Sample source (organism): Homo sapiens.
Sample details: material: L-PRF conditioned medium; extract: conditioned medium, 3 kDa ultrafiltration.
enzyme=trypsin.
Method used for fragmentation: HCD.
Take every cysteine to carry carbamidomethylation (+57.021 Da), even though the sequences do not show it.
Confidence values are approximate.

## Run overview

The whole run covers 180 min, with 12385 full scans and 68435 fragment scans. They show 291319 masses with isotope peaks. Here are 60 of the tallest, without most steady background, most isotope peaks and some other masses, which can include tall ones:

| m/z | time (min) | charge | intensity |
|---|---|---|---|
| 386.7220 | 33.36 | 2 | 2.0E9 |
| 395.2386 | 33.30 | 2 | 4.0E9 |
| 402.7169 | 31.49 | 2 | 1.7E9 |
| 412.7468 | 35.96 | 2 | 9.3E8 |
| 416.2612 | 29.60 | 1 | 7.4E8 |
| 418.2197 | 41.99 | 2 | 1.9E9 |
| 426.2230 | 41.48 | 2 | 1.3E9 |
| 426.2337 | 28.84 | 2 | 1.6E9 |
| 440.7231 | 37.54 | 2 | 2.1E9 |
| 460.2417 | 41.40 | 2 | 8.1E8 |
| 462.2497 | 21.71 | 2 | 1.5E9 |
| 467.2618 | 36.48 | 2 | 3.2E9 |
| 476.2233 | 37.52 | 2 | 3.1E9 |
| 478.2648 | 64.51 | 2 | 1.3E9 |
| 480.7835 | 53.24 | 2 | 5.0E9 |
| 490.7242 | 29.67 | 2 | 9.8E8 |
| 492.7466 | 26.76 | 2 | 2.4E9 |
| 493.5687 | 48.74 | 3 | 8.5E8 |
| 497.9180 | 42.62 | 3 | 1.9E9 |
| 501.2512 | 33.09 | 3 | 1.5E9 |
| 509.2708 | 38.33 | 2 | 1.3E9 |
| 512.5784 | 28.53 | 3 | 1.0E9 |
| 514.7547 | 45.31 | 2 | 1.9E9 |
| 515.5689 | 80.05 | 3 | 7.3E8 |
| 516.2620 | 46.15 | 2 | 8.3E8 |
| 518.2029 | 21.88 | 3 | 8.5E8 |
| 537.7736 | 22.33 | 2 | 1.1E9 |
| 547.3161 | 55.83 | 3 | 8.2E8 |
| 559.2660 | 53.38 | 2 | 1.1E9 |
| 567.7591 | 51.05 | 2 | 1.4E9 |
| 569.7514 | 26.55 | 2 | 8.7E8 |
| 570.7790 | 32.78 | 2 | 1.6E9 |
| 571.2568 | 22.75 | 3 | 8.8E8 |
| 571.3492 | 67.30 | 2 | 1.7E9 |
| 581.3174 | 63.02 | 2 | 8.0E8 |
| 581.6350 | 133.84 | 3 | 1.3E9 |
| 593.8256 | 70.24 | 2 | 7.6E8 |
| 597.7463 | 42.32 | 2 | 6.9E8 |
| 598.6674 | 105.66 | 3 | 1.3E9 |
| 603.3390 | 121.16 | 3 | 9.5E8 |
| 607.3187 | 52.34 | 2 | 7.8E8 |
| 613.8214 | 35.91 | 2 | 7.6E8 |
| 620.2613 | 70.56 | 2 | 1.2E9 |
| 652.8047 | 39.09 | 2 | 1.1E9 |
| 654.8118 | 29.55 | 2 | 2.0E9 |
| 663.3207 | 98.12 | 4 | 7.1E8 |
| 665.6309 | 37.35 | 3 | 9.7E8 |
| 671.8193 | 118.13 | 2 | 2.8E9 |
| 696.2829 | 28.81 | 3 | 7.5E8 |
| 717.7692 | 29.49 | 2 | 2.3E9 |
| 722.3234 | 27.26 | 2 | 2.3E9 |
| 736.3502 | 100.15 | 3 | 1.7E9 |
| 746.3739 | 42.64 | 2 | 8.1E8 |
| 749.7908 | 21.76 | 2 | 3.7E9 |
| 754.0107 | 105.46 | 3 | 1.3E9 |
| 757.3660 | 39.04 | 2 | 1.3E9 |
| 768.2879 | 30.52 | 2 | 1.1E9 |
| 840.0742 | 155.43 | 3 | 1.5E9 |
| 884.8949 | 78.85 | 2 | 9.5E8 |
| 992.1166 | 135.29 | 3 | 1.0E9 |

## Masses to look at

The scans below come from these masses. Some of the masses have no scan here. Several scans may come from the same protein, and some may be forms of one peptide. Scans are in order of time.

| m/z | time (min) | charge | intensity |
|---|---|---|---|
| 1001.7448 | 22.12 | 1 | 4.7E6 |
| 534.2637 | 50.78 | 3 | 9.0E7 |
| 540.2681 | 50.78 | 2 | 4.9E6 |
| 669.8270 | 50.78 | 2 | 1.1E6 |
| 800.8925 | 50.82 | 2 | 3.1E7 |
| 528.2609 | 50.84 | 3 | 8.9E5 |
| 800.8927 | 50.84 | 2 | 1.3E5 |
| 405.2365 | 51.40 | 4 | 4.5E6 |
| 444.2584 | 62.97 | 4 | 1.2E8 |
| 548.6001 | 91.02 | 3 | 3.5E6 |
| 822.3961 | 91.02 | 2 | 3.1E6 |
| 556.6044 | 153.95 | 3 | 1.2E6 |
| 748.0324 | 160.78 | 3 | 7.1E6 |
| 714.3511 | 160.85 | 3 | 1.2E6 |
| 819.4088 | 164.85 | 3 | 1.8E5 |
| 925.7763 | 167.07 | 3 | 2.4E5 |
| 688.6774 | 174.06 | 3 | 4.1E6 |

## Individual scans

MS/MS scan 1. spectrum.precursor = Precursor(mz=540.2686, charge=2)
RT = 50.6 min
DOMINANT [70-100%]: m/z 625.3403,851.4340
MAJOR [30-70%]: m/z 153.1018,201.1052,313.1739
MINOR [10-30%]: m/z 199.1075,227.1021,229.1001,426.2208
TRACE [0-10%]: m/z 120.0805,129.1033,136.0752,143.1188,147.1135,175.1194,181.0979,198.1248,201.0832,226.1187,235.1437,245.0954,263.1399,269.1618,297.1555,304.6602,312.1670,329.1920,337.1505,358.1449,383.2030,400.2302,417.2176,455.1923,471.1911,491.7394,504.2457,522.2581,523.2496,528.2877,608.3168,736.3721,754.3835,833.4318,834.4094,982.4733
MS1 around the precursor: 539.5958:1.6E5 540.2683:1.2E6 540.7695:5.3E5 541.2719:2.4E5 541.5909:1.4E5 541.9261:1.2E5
Peak annotations: y1 at 175.1194, int PQ-CO at 198.1248, int PE-CO at 199.1075, a2 at 201.1052, int PQ at 226.1187, int PE at 227.1021, b2 at 229.1001, int PQA at 297.1555, y6-NH3(2+) at 304.6602, y3-NH3 at 312.1670, y6(2+) at 313.1739, y3 at 329.1920, int MPE at 358.1449, y4-NH3 at 383.2030, y4 at 400.2302, y8-H2O(2+) at 417.2176, y8(2+) at 426.2208, b4 at 455.1923, y9(2+) at 491.7394, int PEPQA at 523.2496, y5 at 528.2877, y6-NH3 at 608.3168, y6 at 625.3403, y7-H2O at 736.3721, y7 at 754.3835, y8-H2O at 833.4318, y8-NH3 at 834.4094, y8 at 851.4340, y9 at 982.4733
Proposed peptides: {"PMPEPQAPGR": "99%"}

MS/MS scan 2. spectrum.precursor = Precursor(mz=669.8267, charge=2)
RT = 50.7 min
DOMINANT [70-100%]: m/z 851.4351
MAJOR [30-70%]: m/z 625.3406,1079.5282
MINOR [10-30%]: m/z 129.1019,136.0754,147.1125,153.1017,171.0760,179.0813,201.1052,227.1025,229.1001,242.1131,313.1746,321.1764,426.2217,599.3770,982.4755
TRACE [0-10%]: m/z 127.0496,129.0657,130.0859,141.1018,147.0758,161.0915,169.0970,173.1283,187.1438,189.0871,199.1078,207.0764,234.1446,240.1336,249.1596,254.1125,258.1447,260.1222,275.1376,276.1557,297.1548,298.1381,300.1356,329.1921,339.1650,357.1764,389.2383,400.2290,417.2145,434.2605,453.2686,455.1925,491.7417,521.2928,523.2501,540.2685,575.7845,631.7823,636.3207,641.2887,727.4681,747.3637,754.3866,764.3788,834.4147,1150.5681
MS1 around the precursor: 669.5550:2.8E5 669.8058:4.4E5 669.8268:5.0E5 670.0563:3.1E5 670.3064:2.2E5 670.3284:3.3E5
Compared with scan 1, this peptide measures about 259.12 Da heavier. The two peak together, so the shorter may have broken off the longer in the ion source. The peaks in common include that scan's y4, y6, y6(2+), y7, y8, y8(2+), y9 and y9(2+).
Peak annotations: int AP-CO at 141.1018, a2 at 161.0915, int AP at 169.0970, b2-H2O at 171.0760, b2 at 189.0871, int PE-CO at 199.1078, int PM-CO at 201.1052, int PE at 227.1025, int PM at 229.1001, b3-H2O at 242.1131, b3 at 260.1222, int PQA at 297.1548, int APM at 300.1356, y6(2+) at 313.1746, y3 at 329.1921, b4-H2O at 339.1650, b4 at 357.1764, y4 at 400.2290, y8-H2O(2+) at 417.2145, y8(2+) at 426.2217, int PMPE at 455.1925, y9(2+) at 491.7417, int PEPQA at 523.2501, y10(2+) at 540.2685, y11(2+) at 575.7845, y6 at 625.3406, y7 at 754.3866, y8-NH3 at 834.4147, y8 at 851.4351, y9 at 982.4755, y10 at 1079.5282, y11 at 1150.5681
Proposed peptides: {"TSAPMPEPQAPGR": "99%"}

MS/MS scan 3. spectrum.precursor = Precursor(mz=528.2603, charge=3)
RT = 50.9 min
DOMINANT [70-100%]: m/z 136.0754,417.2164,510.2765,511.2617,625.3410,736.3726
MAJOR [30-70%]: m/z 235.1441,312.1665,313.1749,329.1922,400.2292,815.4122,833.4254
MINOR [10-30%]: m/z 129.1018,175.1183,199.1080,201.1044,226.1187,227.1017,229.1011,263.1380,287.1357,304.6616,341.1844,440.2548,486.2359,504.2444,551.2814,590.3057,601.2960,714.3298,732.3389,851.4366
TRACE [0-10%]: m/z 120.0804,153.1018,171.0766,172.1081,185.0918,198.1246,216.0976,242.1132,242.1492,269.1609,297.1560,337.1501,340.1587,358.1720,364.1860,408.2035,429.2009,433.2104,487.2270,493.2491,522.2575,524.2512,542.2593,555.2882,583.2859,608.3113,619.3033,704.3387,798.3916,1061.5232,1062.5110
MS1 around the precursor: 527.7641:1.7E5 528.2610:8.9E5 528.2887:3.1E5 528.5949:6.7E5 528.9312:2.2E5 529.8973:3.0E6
Compared with scan 2, the neutral mass is about 244.12 Da heavier. The peaks in common include that scan's y3, y4, y6 and y6(2+).
Peak annotations: immonium Y at 136.0754, y1 at 175.1183, int PQ-CO at 198.1246, int PM-CO at 201.1044, int PQ at 226.1187, int PM at 229.1011, a2 at 235.1441, b2 at 263.1380, int PQA at 297.1560, y6-NH3(2+) at 304.6616, y3-NH3 at 312.1665, y6(2+) at 313.1749, y3 at 329.1922, int E[Dehydrated]PQ at 337.1501, b3 at 364.1860, y4 at 400.2292, y8(2+) at 417.2164, b4-H2O at 433.2104, b5-H2O at 504.2444, y5-NH3 at 511.2617, b5 at 522.2575, b6-H2O at 601.2960, y6-NH3 at 608.3113, b6 at 619.3033, y6 at 625.3410, b7-H2O at 732.3389, y7 at 736.3726, y8-H2O at 815.4122, y8 at 833.4254, y10 at 1061.5232
Proposed peptides: {"YVTSAPMPE[Dehydrated]PQAPGR": "80%"}

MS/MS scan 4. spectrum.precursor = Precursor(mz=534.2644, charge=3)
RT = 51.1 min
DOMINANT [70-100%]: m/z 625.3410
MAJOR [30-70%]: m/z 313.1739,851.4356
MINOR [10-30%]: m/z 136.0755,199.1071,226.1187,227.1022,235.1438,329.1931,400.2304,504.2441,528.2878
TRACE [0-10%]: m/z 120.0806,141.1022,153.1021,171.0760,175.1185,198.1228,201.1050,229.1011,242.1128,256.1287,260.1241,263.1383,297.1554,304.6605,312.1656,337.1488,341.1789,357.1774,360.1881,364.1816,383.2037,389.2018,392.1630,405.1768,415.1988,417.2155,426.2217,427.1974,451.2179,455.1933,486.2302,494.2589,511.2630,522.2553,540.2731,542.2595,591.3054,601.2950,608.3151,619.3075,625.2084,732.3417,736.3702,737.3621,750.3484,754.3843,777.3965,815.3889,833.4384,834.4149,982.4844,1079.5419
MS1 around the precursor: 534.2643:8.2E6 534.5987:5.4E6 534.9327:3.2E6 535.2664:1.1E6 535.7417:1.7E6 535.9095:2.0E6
Against scan 2, the neutral mass is about 262.13 Da heavier. The two peak together, so the shorter may have broken off the longer in the ion source. Recurring here: scan 2's y4, y6, y6(2+), y7, y8, y8(2+), y9 and y10(2+). Moved by the same mass: scan 2's b2 to 451.2179 (b4 here), b3 to 522.2553 (b5 here), b4 to 619.3075 (b6 here).
Peak annotations: immonium Y at 136.0755, y1 at 175.1185, int PQ-CO at 198.1228, int PE-CO at 199.1071, int PM-CO at 201.1050, int PQ at 226.1187, int PE at 227.1022, int PM at 229.1011, a2 at 235.1438, int TSA-H2O at 242.1128, int SAP at 256.1287, int TSA at 260.1241, b2 at 263.1383, int PQA at 297.1554, y6-NH3(2+) at 304.6605, y3-NH3 at 312.1656, y6(2+) at 313.1739, y3 at 329.1931, int TSAP at 357.1774, y4-NH3 at 383.2037, y4 at 400.2304, y8-H2O(2+) at 417.2155, y8(2+) at 426.2217, b4 at 451.2179, int PMPE at 455.1933, a5 at 494.2589, b5-H2O at 504.2441, y5-NH3 at 511.2630, b5 at 522.2553, y5 at 528.2878, y10(2+) at 540.2731, b6-H2O at 601.2950, y6-NH3 at 608.3151, b6 at 619.3075, y6 at 625.3410, b7-H2O at 732.3417, y7-H2O at 736.3702, y7-NH3 at 737.3621, b7 at 750.3484, y7 at 754.3843, y8-NH3 at 834.4149, y8 at 851.4356, y9 at 982.4844
Proposed peptides: {"YVTSAPMPEPQAPGR": "99%"}

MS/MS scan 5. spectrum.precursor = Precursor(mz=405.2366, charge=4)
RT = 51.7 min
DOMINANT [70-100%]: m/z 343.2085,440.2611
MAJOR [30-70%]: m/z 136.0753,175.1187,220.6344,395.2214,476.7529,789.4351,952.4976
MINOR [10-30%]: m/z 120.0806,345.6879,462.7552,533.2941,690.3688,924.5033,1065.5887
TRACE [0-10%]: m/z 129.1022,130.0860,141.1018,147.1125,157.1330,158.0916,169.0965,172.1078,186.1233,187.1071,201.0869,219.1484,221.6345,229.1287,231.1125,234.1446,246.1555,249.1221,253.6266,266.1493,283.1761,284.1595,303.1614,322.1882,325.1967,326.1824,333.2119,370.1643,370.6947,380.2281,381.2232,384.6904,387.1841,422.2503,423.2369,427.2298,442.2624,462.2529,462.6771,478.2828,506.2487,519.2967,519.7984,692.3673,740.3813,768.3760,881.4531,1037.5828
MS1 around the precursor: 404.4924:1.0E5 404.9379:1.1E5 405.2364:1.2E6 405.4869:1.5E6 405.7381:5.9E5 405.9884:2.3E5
Peak annotations: immonium Y at 136.0753, int PA-CO at 141.1018, a2 at 157.1330, y1-NH3 at 158.0916, int PA at 169.0965, y3(2+) at 172.1078, y1 at 175.1187, y4(2+) at 220.6344, y2-NH3 at 229.1287, y2 at 246.1555, int PPA at 266.1493, b3 at 322.1882, y3-H2O at 325.1967, y3-NH3 at 326.1824, y3 at 343.2085, b6(2+) at 345.6879, b7(2+) at 395.2214, y4-H2O at 422.2503, y4-NH3 at 423.2369, y4 at 440.2611, b8(2+) at 476.7529, b4 at 478.2828, int HRPD at 506.2487, b9(2+) at 533.2941, b6 at 690.3688, b7 at 789.4351, a8 at 924.5033, b8 at 952.4976, a9 at 1037.5828, b9 at 1065.5887
Proposed peptides: {"ALHRPDVYLLPPAR": "99%"}

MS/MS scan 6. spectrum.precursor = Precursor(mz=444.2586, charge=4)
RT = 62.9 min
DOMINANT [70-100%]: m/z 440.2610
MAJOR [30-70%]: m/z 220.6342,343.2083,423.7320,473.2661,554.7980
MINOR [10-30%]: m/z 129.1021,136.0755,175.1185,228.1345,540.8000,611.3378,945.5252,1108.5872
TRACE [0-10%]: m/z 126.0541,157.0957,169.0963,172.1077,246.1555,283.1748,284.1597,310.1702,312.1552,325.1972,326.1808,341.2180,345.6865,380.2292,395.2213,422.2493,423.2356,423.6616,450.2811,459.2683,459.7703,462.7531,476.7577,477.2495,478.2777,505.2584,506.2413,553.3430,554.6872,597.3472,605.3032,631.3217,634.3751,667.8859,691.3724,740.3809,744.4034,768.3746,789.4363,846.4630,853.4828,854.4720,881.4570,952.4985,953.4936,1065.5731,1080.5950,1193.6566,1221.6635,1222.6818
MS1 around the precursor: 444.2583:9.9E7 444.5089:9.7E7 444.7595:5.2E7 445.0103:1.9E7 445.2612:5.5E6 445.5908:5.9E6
Relative to scan 5, the neutral mass is about 156.09 Da heavier. Shared peaks include that scan's y1, y2, y3, y3(2+), y4 and y4(2+). Shifted by that mass, divided by the ion's charge: that scan's b3 to 478.2777 (b5 here), b4 to 634.3751 (b6 here), b6 to 846.4630 (b8 here), b6(2+) to 423.7320 (b8(2+) here), b7 to 945.5252 (b9 here).
Peak annotations: a2 at 129.1021, immonium Y at 136.0755, b2 at 157.0957, int PA at 169.0963, y3(2+) at 172.1077, y1 at 175.1185, y4(2+) at 220.6342, b3 at 228.1345, y2 at 246.1555, int PDV at 312.1552, y3-H2O at 325.1972, y3-NH3 at 326.1808, b4 at 341.2180, y3 at 343.2083, y4-H2O at 422.2493, y4-NH3 at 423.2356, b8(2+) at 423.7320, y4 at 440.2610, a5 at 450.2811, b9(2+) at 473.2661, b5 at 478.2777, y5 at 553.3430, b10(2+) at 554.7980, b11(2+) at 611.3378, b6 at 634.3751, b12(2+) at 667.8859, b8 at 846.4630, b9 at 945.5252, a10 at 1080.5950, b10 at 1108.5872, b11 at 1221.6635
Proposed peptides: {"GVALHRPDVYLLPPAR": "99%"}

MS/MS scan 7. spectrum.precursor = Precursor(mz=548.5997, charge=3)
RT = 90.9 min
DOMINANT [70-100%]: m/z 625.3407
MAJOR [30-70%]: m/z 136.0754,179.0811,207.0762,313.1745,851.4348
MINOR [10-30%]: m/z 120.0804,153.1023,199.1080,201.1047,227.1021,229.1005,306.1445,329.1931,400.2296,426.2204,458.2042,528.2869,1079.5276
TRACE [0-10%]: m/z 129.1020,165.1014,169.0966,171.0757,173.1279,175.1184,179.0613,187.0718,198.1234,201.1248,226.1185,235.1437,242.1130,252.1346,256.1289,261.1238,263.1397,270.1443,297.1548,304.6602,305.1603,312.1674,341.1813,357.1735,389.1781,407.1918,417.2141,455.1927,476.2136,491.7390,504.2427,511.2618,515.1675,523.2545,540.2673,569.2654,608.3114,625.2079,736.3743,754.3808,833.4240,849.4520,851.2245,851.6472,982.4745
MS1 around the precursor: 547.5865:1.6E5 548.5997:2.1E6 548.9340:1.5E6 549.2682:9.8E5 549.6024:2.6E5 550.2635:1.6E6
Compared with scan 4, this peptide measures about 43.01 Da heavier. Shared peaks include scan 4's y5, y6, y6(2+), y7, y8, y8(2+), y9 and y10(2+). Moved by the same mass: that scan's b2 to 306.1445.
Peak annotations: immonium Y at 136.0754, y3(2+) at 165.1014, int AP at 169.0966, int VT-CO at 173.1279, y1 at 175.1184, a1 at 179.0811, int PQ-CO at 198.1234, int PE-CO at 199.1080, int PM-CO at 201.1047, int VT at 201.1248, b1 at 207.0762, int PQ at 226.1185, int PE at 227.1021, int PM at 229.1005, int SAP at 256.1289, int PQA at 297.1548, y6-NH3(2+) at 304.6602, b2 at 306.1445, y3-NH3 at 312.1674, y6(2+) at 313.1745, y3 at 329.1931, int TSAP at 357.1735, b3-H2O at 389.1781, y4 at 400.2296, b3 at 407.1918, y8-H2O(2+) at 417.2141, y8(2+) at 426.2204, int PMPE at 455.1927, b4-H2O at 476.2136, y9(2+) at 491.7390, y5-NH3 at 511.2618, y5 at 528.2869, y10(2+) at 540.2673, y6-NH3 at 608.3114, y6 at 625.3407, y7-H2O at 736.3743, y7 at 754.3808, y8-H2O at 833.4240, y8 at 851.4348, y9 at 982.4745, y10 at 1079.5276
Proposed peptides: {"[Carbamyl]-YVTSAPMPEPQAPGR": "90%"}

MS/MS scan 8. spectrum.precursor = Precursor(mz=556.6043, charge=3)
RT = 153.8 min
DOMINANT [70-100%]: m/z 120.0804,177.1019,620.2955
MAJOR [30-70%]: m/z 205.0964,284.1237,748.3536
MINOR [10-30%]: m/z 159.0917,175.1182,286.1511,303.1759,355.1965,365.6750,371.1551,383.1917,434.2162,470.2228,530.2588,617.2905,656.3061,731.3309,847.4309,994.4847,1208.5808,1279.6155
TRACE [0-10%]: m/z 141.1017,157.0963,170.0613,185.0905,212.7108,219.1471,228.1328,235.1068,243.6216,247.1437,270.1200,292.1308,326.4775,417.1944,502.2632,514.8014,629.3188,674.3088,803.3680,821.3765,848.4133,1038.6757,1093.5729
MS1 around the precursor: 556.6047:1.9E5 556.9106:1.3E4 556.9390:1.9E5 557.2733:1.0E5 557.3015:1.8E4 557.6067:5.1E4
Peak annotations: immonium F at 120.0804, int SP-CO at 157.0963, immonium W at 159.0917, y1 at 175.1182, a2 at 177.1019, int SP at 185.0905, b2 at 205.0964, int VF-CO at 219.1471, int VQ at 228.1328, int FS at 235.1068, int VF at 247.1437, int PAD at 284.1237, y2-NH3 at 286.1511, b3 at 292.1308, y2 at 303.1759, int SPAD at 371.1551, int PADV at 383.1917, y3-NH3 at 417.1944, y3 at 434.2162, int PADVF at 530.2588, y4 at 620.2955, b7-H2O at 656.3061, b7 at 674.3088, y5-NH3 at 731.3309, y5 at 748.3536, b8-H2O at 803.3680, b8 at 821.3765, y6 at 847.4309, y7 at 994.4847, y8 at 1093.5729, y9 at 1208.5808, y10 at 1279.6155
Proposed peptides: {"GFSPADVFVQWMQR": "99%"}

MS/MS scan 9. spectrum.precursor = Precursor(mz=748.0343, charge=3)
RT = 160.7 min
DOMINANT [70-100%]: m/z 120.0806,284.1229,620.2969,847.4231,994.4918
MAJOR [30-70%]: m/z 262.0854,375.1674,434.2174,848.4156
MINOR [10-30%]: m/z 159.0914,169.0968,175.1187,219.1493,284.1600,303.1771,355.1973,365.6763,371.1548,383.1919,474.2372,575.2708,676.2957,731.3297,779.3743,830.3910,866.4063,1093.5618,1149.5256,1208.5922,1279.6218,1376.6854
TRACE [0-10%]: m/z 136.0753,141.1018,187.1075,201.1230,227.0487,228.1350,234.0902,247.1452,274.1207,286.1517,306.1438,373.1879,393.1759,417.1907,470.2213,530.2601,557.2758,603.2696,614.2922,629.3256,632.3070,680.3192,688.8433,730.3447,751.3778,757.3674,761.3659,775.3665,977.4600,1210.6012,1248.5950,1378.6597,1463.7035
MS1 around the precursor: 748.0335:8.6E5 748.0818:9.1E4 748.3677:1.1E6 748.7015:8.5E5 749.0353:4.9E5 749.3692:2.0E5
Compared with scan 8, this peptide measures about 574.29 Da heavier. Shared peaks include that scan's y2, y3, y4, y6, y7, y8, y9 and y10. Moved by the same mass: scan 8's b2 to 779.3743 (b7 here), b3 to 866.4063 (b8 here), b7 to 1248.5950 (b12 here).
Peak annotations: immonium F at 120.0806, int PA-CO at 141.1018, immonium W at 159.0914, int PA at 169.0968, y1 at 175.1187, int VT at 201.1230, int VF-CO at 219.1493, int VQ at 228.1350, a2 at 234.0902, int VF at 247.1452, b2 at 262.0854, int CL at 274.1207, int PAD at 284.1229, y2-NH3 at 286.1517, y2 at 303.1771, int TGF at 306.1438, int SPAD at 371.1548, int CLV at 373.1879, b3 at 375.1674, int PADV at 383.1919, int TGFS at 393.1759, y3-NH3 at 417.1907, y3 at 434.2174, b4 at 474.2372, int PADVF at 530.2601, b5-H2O at 557.2758, y4-NH3 at 603.2696, b6-H2O at 614.2922, y4 at 620.2969, int PADVFV at 629.3256, b6 at 632.3070, y11(2+) at 688.8433, y5-NH3 at 731.3297, a7 at 751.3778, b7-H2O at 761.3659, b7 at 779.3743, y6-NH3 at 830.3910, y6 at 847.4231, b8 at 866.4063, y7-NH3 at 977.4600, y7 at 994.4918, y8 at 1093.5618, b11 at 1149.5256, y9 at 1208.5922, b12 at 1248.5950, y10 at 1279.6218, y11 at 1376.6854, y12 at 1463.7035
Proposed peptides: {"TCLVTGFSPADVFVQWMQR": "99%"}

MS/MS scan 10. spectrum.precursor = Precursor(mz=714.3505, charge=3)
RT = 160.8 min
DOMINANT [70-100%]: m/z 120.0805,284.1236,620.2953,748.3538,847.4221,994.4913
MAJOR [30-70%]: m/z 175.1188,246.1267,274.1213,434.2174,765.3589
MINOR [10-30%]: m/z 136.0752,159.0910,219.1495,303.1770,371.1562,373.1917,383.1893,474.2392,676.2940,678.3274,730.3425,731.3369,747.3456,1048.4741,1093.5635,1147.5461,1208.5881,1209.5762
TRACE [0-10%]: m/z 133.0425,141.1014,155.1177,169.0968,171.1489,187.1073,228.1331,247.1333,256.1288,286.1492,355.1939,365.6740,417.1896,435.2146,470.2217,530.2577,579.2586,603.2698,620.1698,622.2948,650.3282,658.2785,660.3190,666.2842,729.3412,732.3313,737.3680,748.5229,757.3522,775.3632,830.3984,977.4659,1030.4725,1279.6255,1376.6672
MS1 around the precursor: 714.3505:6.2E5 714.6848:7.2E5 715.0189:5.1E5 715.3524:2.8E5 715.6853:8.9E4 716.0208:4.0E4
Relative to scan 9, the neutral mass is about 101.05 Da lighter. Shared peaks include that scan's y3, y4, y6, y7, y8, y9, y10 and y11. Shifted by that mass: scan 9's b3 to 274.1213 (b2 here), b4 to 373.1917 (b3 here), b7 to 678.3274 (b6 here), b8 to 765.3589 (b7 here), b11 to 1048.4741 (b10 here).
Peak annotations: immonium F at 120.0805, a1 at 133.0425, int PA-CO at 141.1014, immonium W at 159.0910, int PA at 169.0968, y1 at 175.1188, int VQ at 228.1331, a2 at 246.1267, int SPA at 256.1288, b2 at 274.1213, int PAD at 284.1236, y2-NH3 at 286.1492, y2 at 303.1770, int SPAD at 371.1562, b3 at 373.1917, int PADV at 383.1893, y3-NH3 at 417.1896, y3 at 434.2174, b4 at 474.2392, int PADVF at 530.2577, y4-NH3 at 603.2698, y4 at 620.2953, a6 at 650.3282, b6-H2O at 660.3190, b6 at 678.3274, a7 at 737.3680, b7-H2O at 747.3456, y5 at 748.3538, b7 at 765.3589, y6-NH3 at 830.3984, y6 at 847.4221, y7-NH3 at 977.4659, y7 at 994.4913, b10-H2O at 1030.4725, b10 at 1048.4741, y8 at 1093.5635, b11 at 1147.5461, y9 at 1208.5881, y10 at 1279.6255, y11 at 1376.6672
Proposed peptides: {"CLVTGFSPADVFVQWMQR": "99%"}

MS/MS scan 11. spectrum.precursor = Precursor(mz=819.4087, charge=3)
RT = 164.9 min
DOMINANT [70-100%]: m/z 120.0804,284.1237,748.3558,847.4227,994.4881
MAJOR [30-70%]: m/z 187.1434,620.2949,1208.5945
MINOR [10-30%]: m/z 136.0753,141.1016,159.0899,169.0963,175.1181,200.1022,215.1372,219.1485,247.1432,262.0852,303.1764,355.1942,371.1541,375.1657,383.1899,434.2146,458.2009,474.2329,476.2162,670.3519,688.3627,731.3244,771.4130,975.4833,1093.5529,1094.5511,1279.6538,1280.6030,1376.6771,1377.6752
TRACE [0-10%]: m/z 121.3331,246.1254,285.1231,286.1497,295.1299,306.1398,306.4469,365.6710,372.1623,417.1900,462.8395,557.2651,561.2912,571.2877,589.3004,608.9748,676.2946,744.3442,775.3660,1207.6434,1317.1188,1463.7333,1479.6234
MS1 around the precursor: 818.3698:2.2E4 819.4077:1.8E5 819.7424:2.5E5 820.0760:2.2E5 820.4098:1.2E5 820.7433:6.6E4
Compared with scan 9, the neutral mass is about 214.12 Da heavier. The peaks in common include scan 9's y3, y4, y6, y7, y8, y9, y11 and y12. Moved by the same mass: scan 9's b2 to 476.2162 (b4 here), b3 to 589.3004 (b5 here), b4 to 688.3627 (b6 here).
Peak annotations: immonium F at 120.0804, int PA-CO at 141.1016, immonium W at 159.0899, int PA at 169.0963, y1 at 175.1181, a2 at 187.1434, b2 at 215.1372, int VF-CO at 219.1485, int VF at 247.1432, int TC at 262.0852, int PAD at 284.1237, y2-NH3 at 286.1497, y2 at 303.1764, int SPAD at 371.1541, int ITC at 375.1657, int PADV at 383.1899, y3-NH3 at 417.1900, y3 at 434.2146, b4-H2O at 458.2009, int TCLV at 474.2329, b4 at 476.2162, b5-H2O at 571.2877, b5 at 589.3004, y4 at 620.2949, b6-H2O at 670.3519, b6 at 688.3627, y5-NH3 at 731.3244, y5 at 748.3558, b7-H2O at 771.4130, y6 at 847.4227, b9-H2O at 975.4833, y7 at 994.4881, y8 at 1093.5529, y8 13C at 1094.5511, y9 at 1208.5945, y11 at 1376.6771, y11 13C at 1377.6752, y12 at 1463.7333
Proposed peptides: {"TITCLVTGFSPADVFVQWMQR": "99%"}

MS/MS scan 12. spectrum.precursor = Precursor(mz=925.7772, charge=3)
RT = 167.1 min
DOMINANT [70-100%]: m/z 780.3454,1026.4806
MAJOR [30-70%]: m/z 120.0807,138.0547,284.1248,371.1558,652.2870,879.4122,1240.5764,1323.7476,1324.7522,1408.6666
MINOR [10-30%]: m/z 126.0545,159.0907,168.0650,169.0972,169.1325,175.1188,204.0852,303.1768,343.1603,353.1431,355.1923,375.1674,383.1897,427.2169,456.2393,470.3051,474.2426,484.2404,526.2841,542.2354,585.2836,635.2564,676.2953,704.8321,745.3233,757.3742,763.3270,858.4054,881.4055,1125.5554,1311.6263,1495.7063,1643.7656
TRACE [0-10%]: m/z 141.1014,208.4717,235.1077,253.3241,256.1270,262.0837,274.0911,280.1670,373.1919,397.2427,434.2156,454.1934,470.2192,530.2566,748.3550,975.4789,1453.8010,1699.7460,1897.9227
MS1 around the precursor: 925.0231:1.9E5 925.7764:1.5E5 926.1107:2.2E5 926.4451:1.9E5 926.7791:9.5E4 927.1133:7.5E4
Against scan 11, this peptide measures about 319.11 Da heavier. Shared peaks include scan 11's y1, y2 and y3.
Peak annotations: immonium F at 120.0807, int PA-CO at 141.1014, immonium W at 159.0907, int PA at 169.0972, y1 at 175.1188, int FS at 235.1077, int SPA at 256.1270, int TC at 262.0837, int PAD at 284.1248, y2 at 303.1768, b4-H2O at 371.1558, int CLV at 373.1919, int ITC at 375.1674, int PADV at 383.1897, y3 at 434.2156, b5-H2O at 484.2404, int PADVF at 530.2566, b6-H2O at 585.2836, y4-NH3 at 635.2564, y4 at 652.2870, y11(2+) at 704.8321, b7-H2O at 745.3233, y12(2+) at 748.3550, b7 at 763.3270, y5 at 780.3454, b8-H2O at 858.4054, y6 at 879.4122, b9 at 975.4789, y7 at 1026.4806, y8 at 1125.5554, y9 at 1240.5764, y10 at 1311.6263, y11 at 1408.6666, y12 at 1495.7063
Proposed peptides: {"ESATITCLVTGFSPADVFVQW[Dioxidation]MQR": "90%"}

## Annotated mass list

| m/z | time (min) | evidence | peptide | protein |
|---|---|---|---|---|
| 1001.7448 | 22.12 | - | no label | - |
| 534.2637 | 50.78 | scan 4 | YVTSAPMPEPQAPGR | IGHM (or a close relative) |
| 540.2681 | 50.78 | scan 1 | PMPEPQAPGR | IGHM (or a close relative) |
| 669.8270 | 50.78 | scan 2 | TSAPMPEPQAPGR | IGHM (or a close relative) |
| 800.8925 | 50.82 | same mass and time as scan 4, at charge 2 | YVTSAPMPEPQAPGR | IGHM (or a close relative) |
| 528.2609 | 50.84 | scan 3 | YVTSAPMPE[Dehydrated]PQAPGR (uncertain) | IGHM (or a close relative), if the peptide is right |
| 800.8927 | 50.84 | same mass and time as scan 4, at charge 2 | YVTSAPMPEPQAPGR | IGHM (or a close relative) |
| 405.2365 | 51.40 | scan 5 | ALHRPDVYLLPPAR | IGHM (or a close relative) |
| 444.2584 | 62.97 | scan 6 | GVALHRPDVYLLPPAR | IGHM (or a close relative) |
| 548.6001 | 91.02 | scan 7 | [Carbamyl]-YVTSAPMPEPQAPGR | IGHM (or a close relative) |
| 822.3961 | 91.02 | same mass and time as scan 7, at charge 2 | [Carbamyl]-YVTSAPMPEPQAPGR | IGHM (or a close relative) |
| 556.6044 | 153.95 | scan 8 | GFSPADVFVQWMQR | IGHM (or a close relative) |
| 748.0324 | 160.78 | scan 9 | TCLVTGFSPADVFVQWMQR | IGHM (or a close relative) |
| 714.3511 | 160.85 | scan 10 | CLVTGFSPADVFVQWMQR | IGHM (or a close relative) |
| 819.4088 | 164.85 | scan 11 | TITCLVTGFSPADVFVQWMQR | IGHM (or a close relative) |
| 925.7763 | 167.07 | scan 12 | ESATITCLVTGFSPADVFVQW[Dioxidation]MQR | IGHM (or a close relative) |
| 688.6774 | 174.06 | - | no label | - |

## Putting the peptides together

- Scans 1, 2, 4, 5, 6, 7, 8, 9, 10, 11 and 12: 10 peptides of Immunoglobulin heavy constant mu (IGHM, P01871). These scans cover residues 323-338, 345-368 and 377-391 of its 474 residues. Each could also come from a close relative. Scan 3 may belong here too.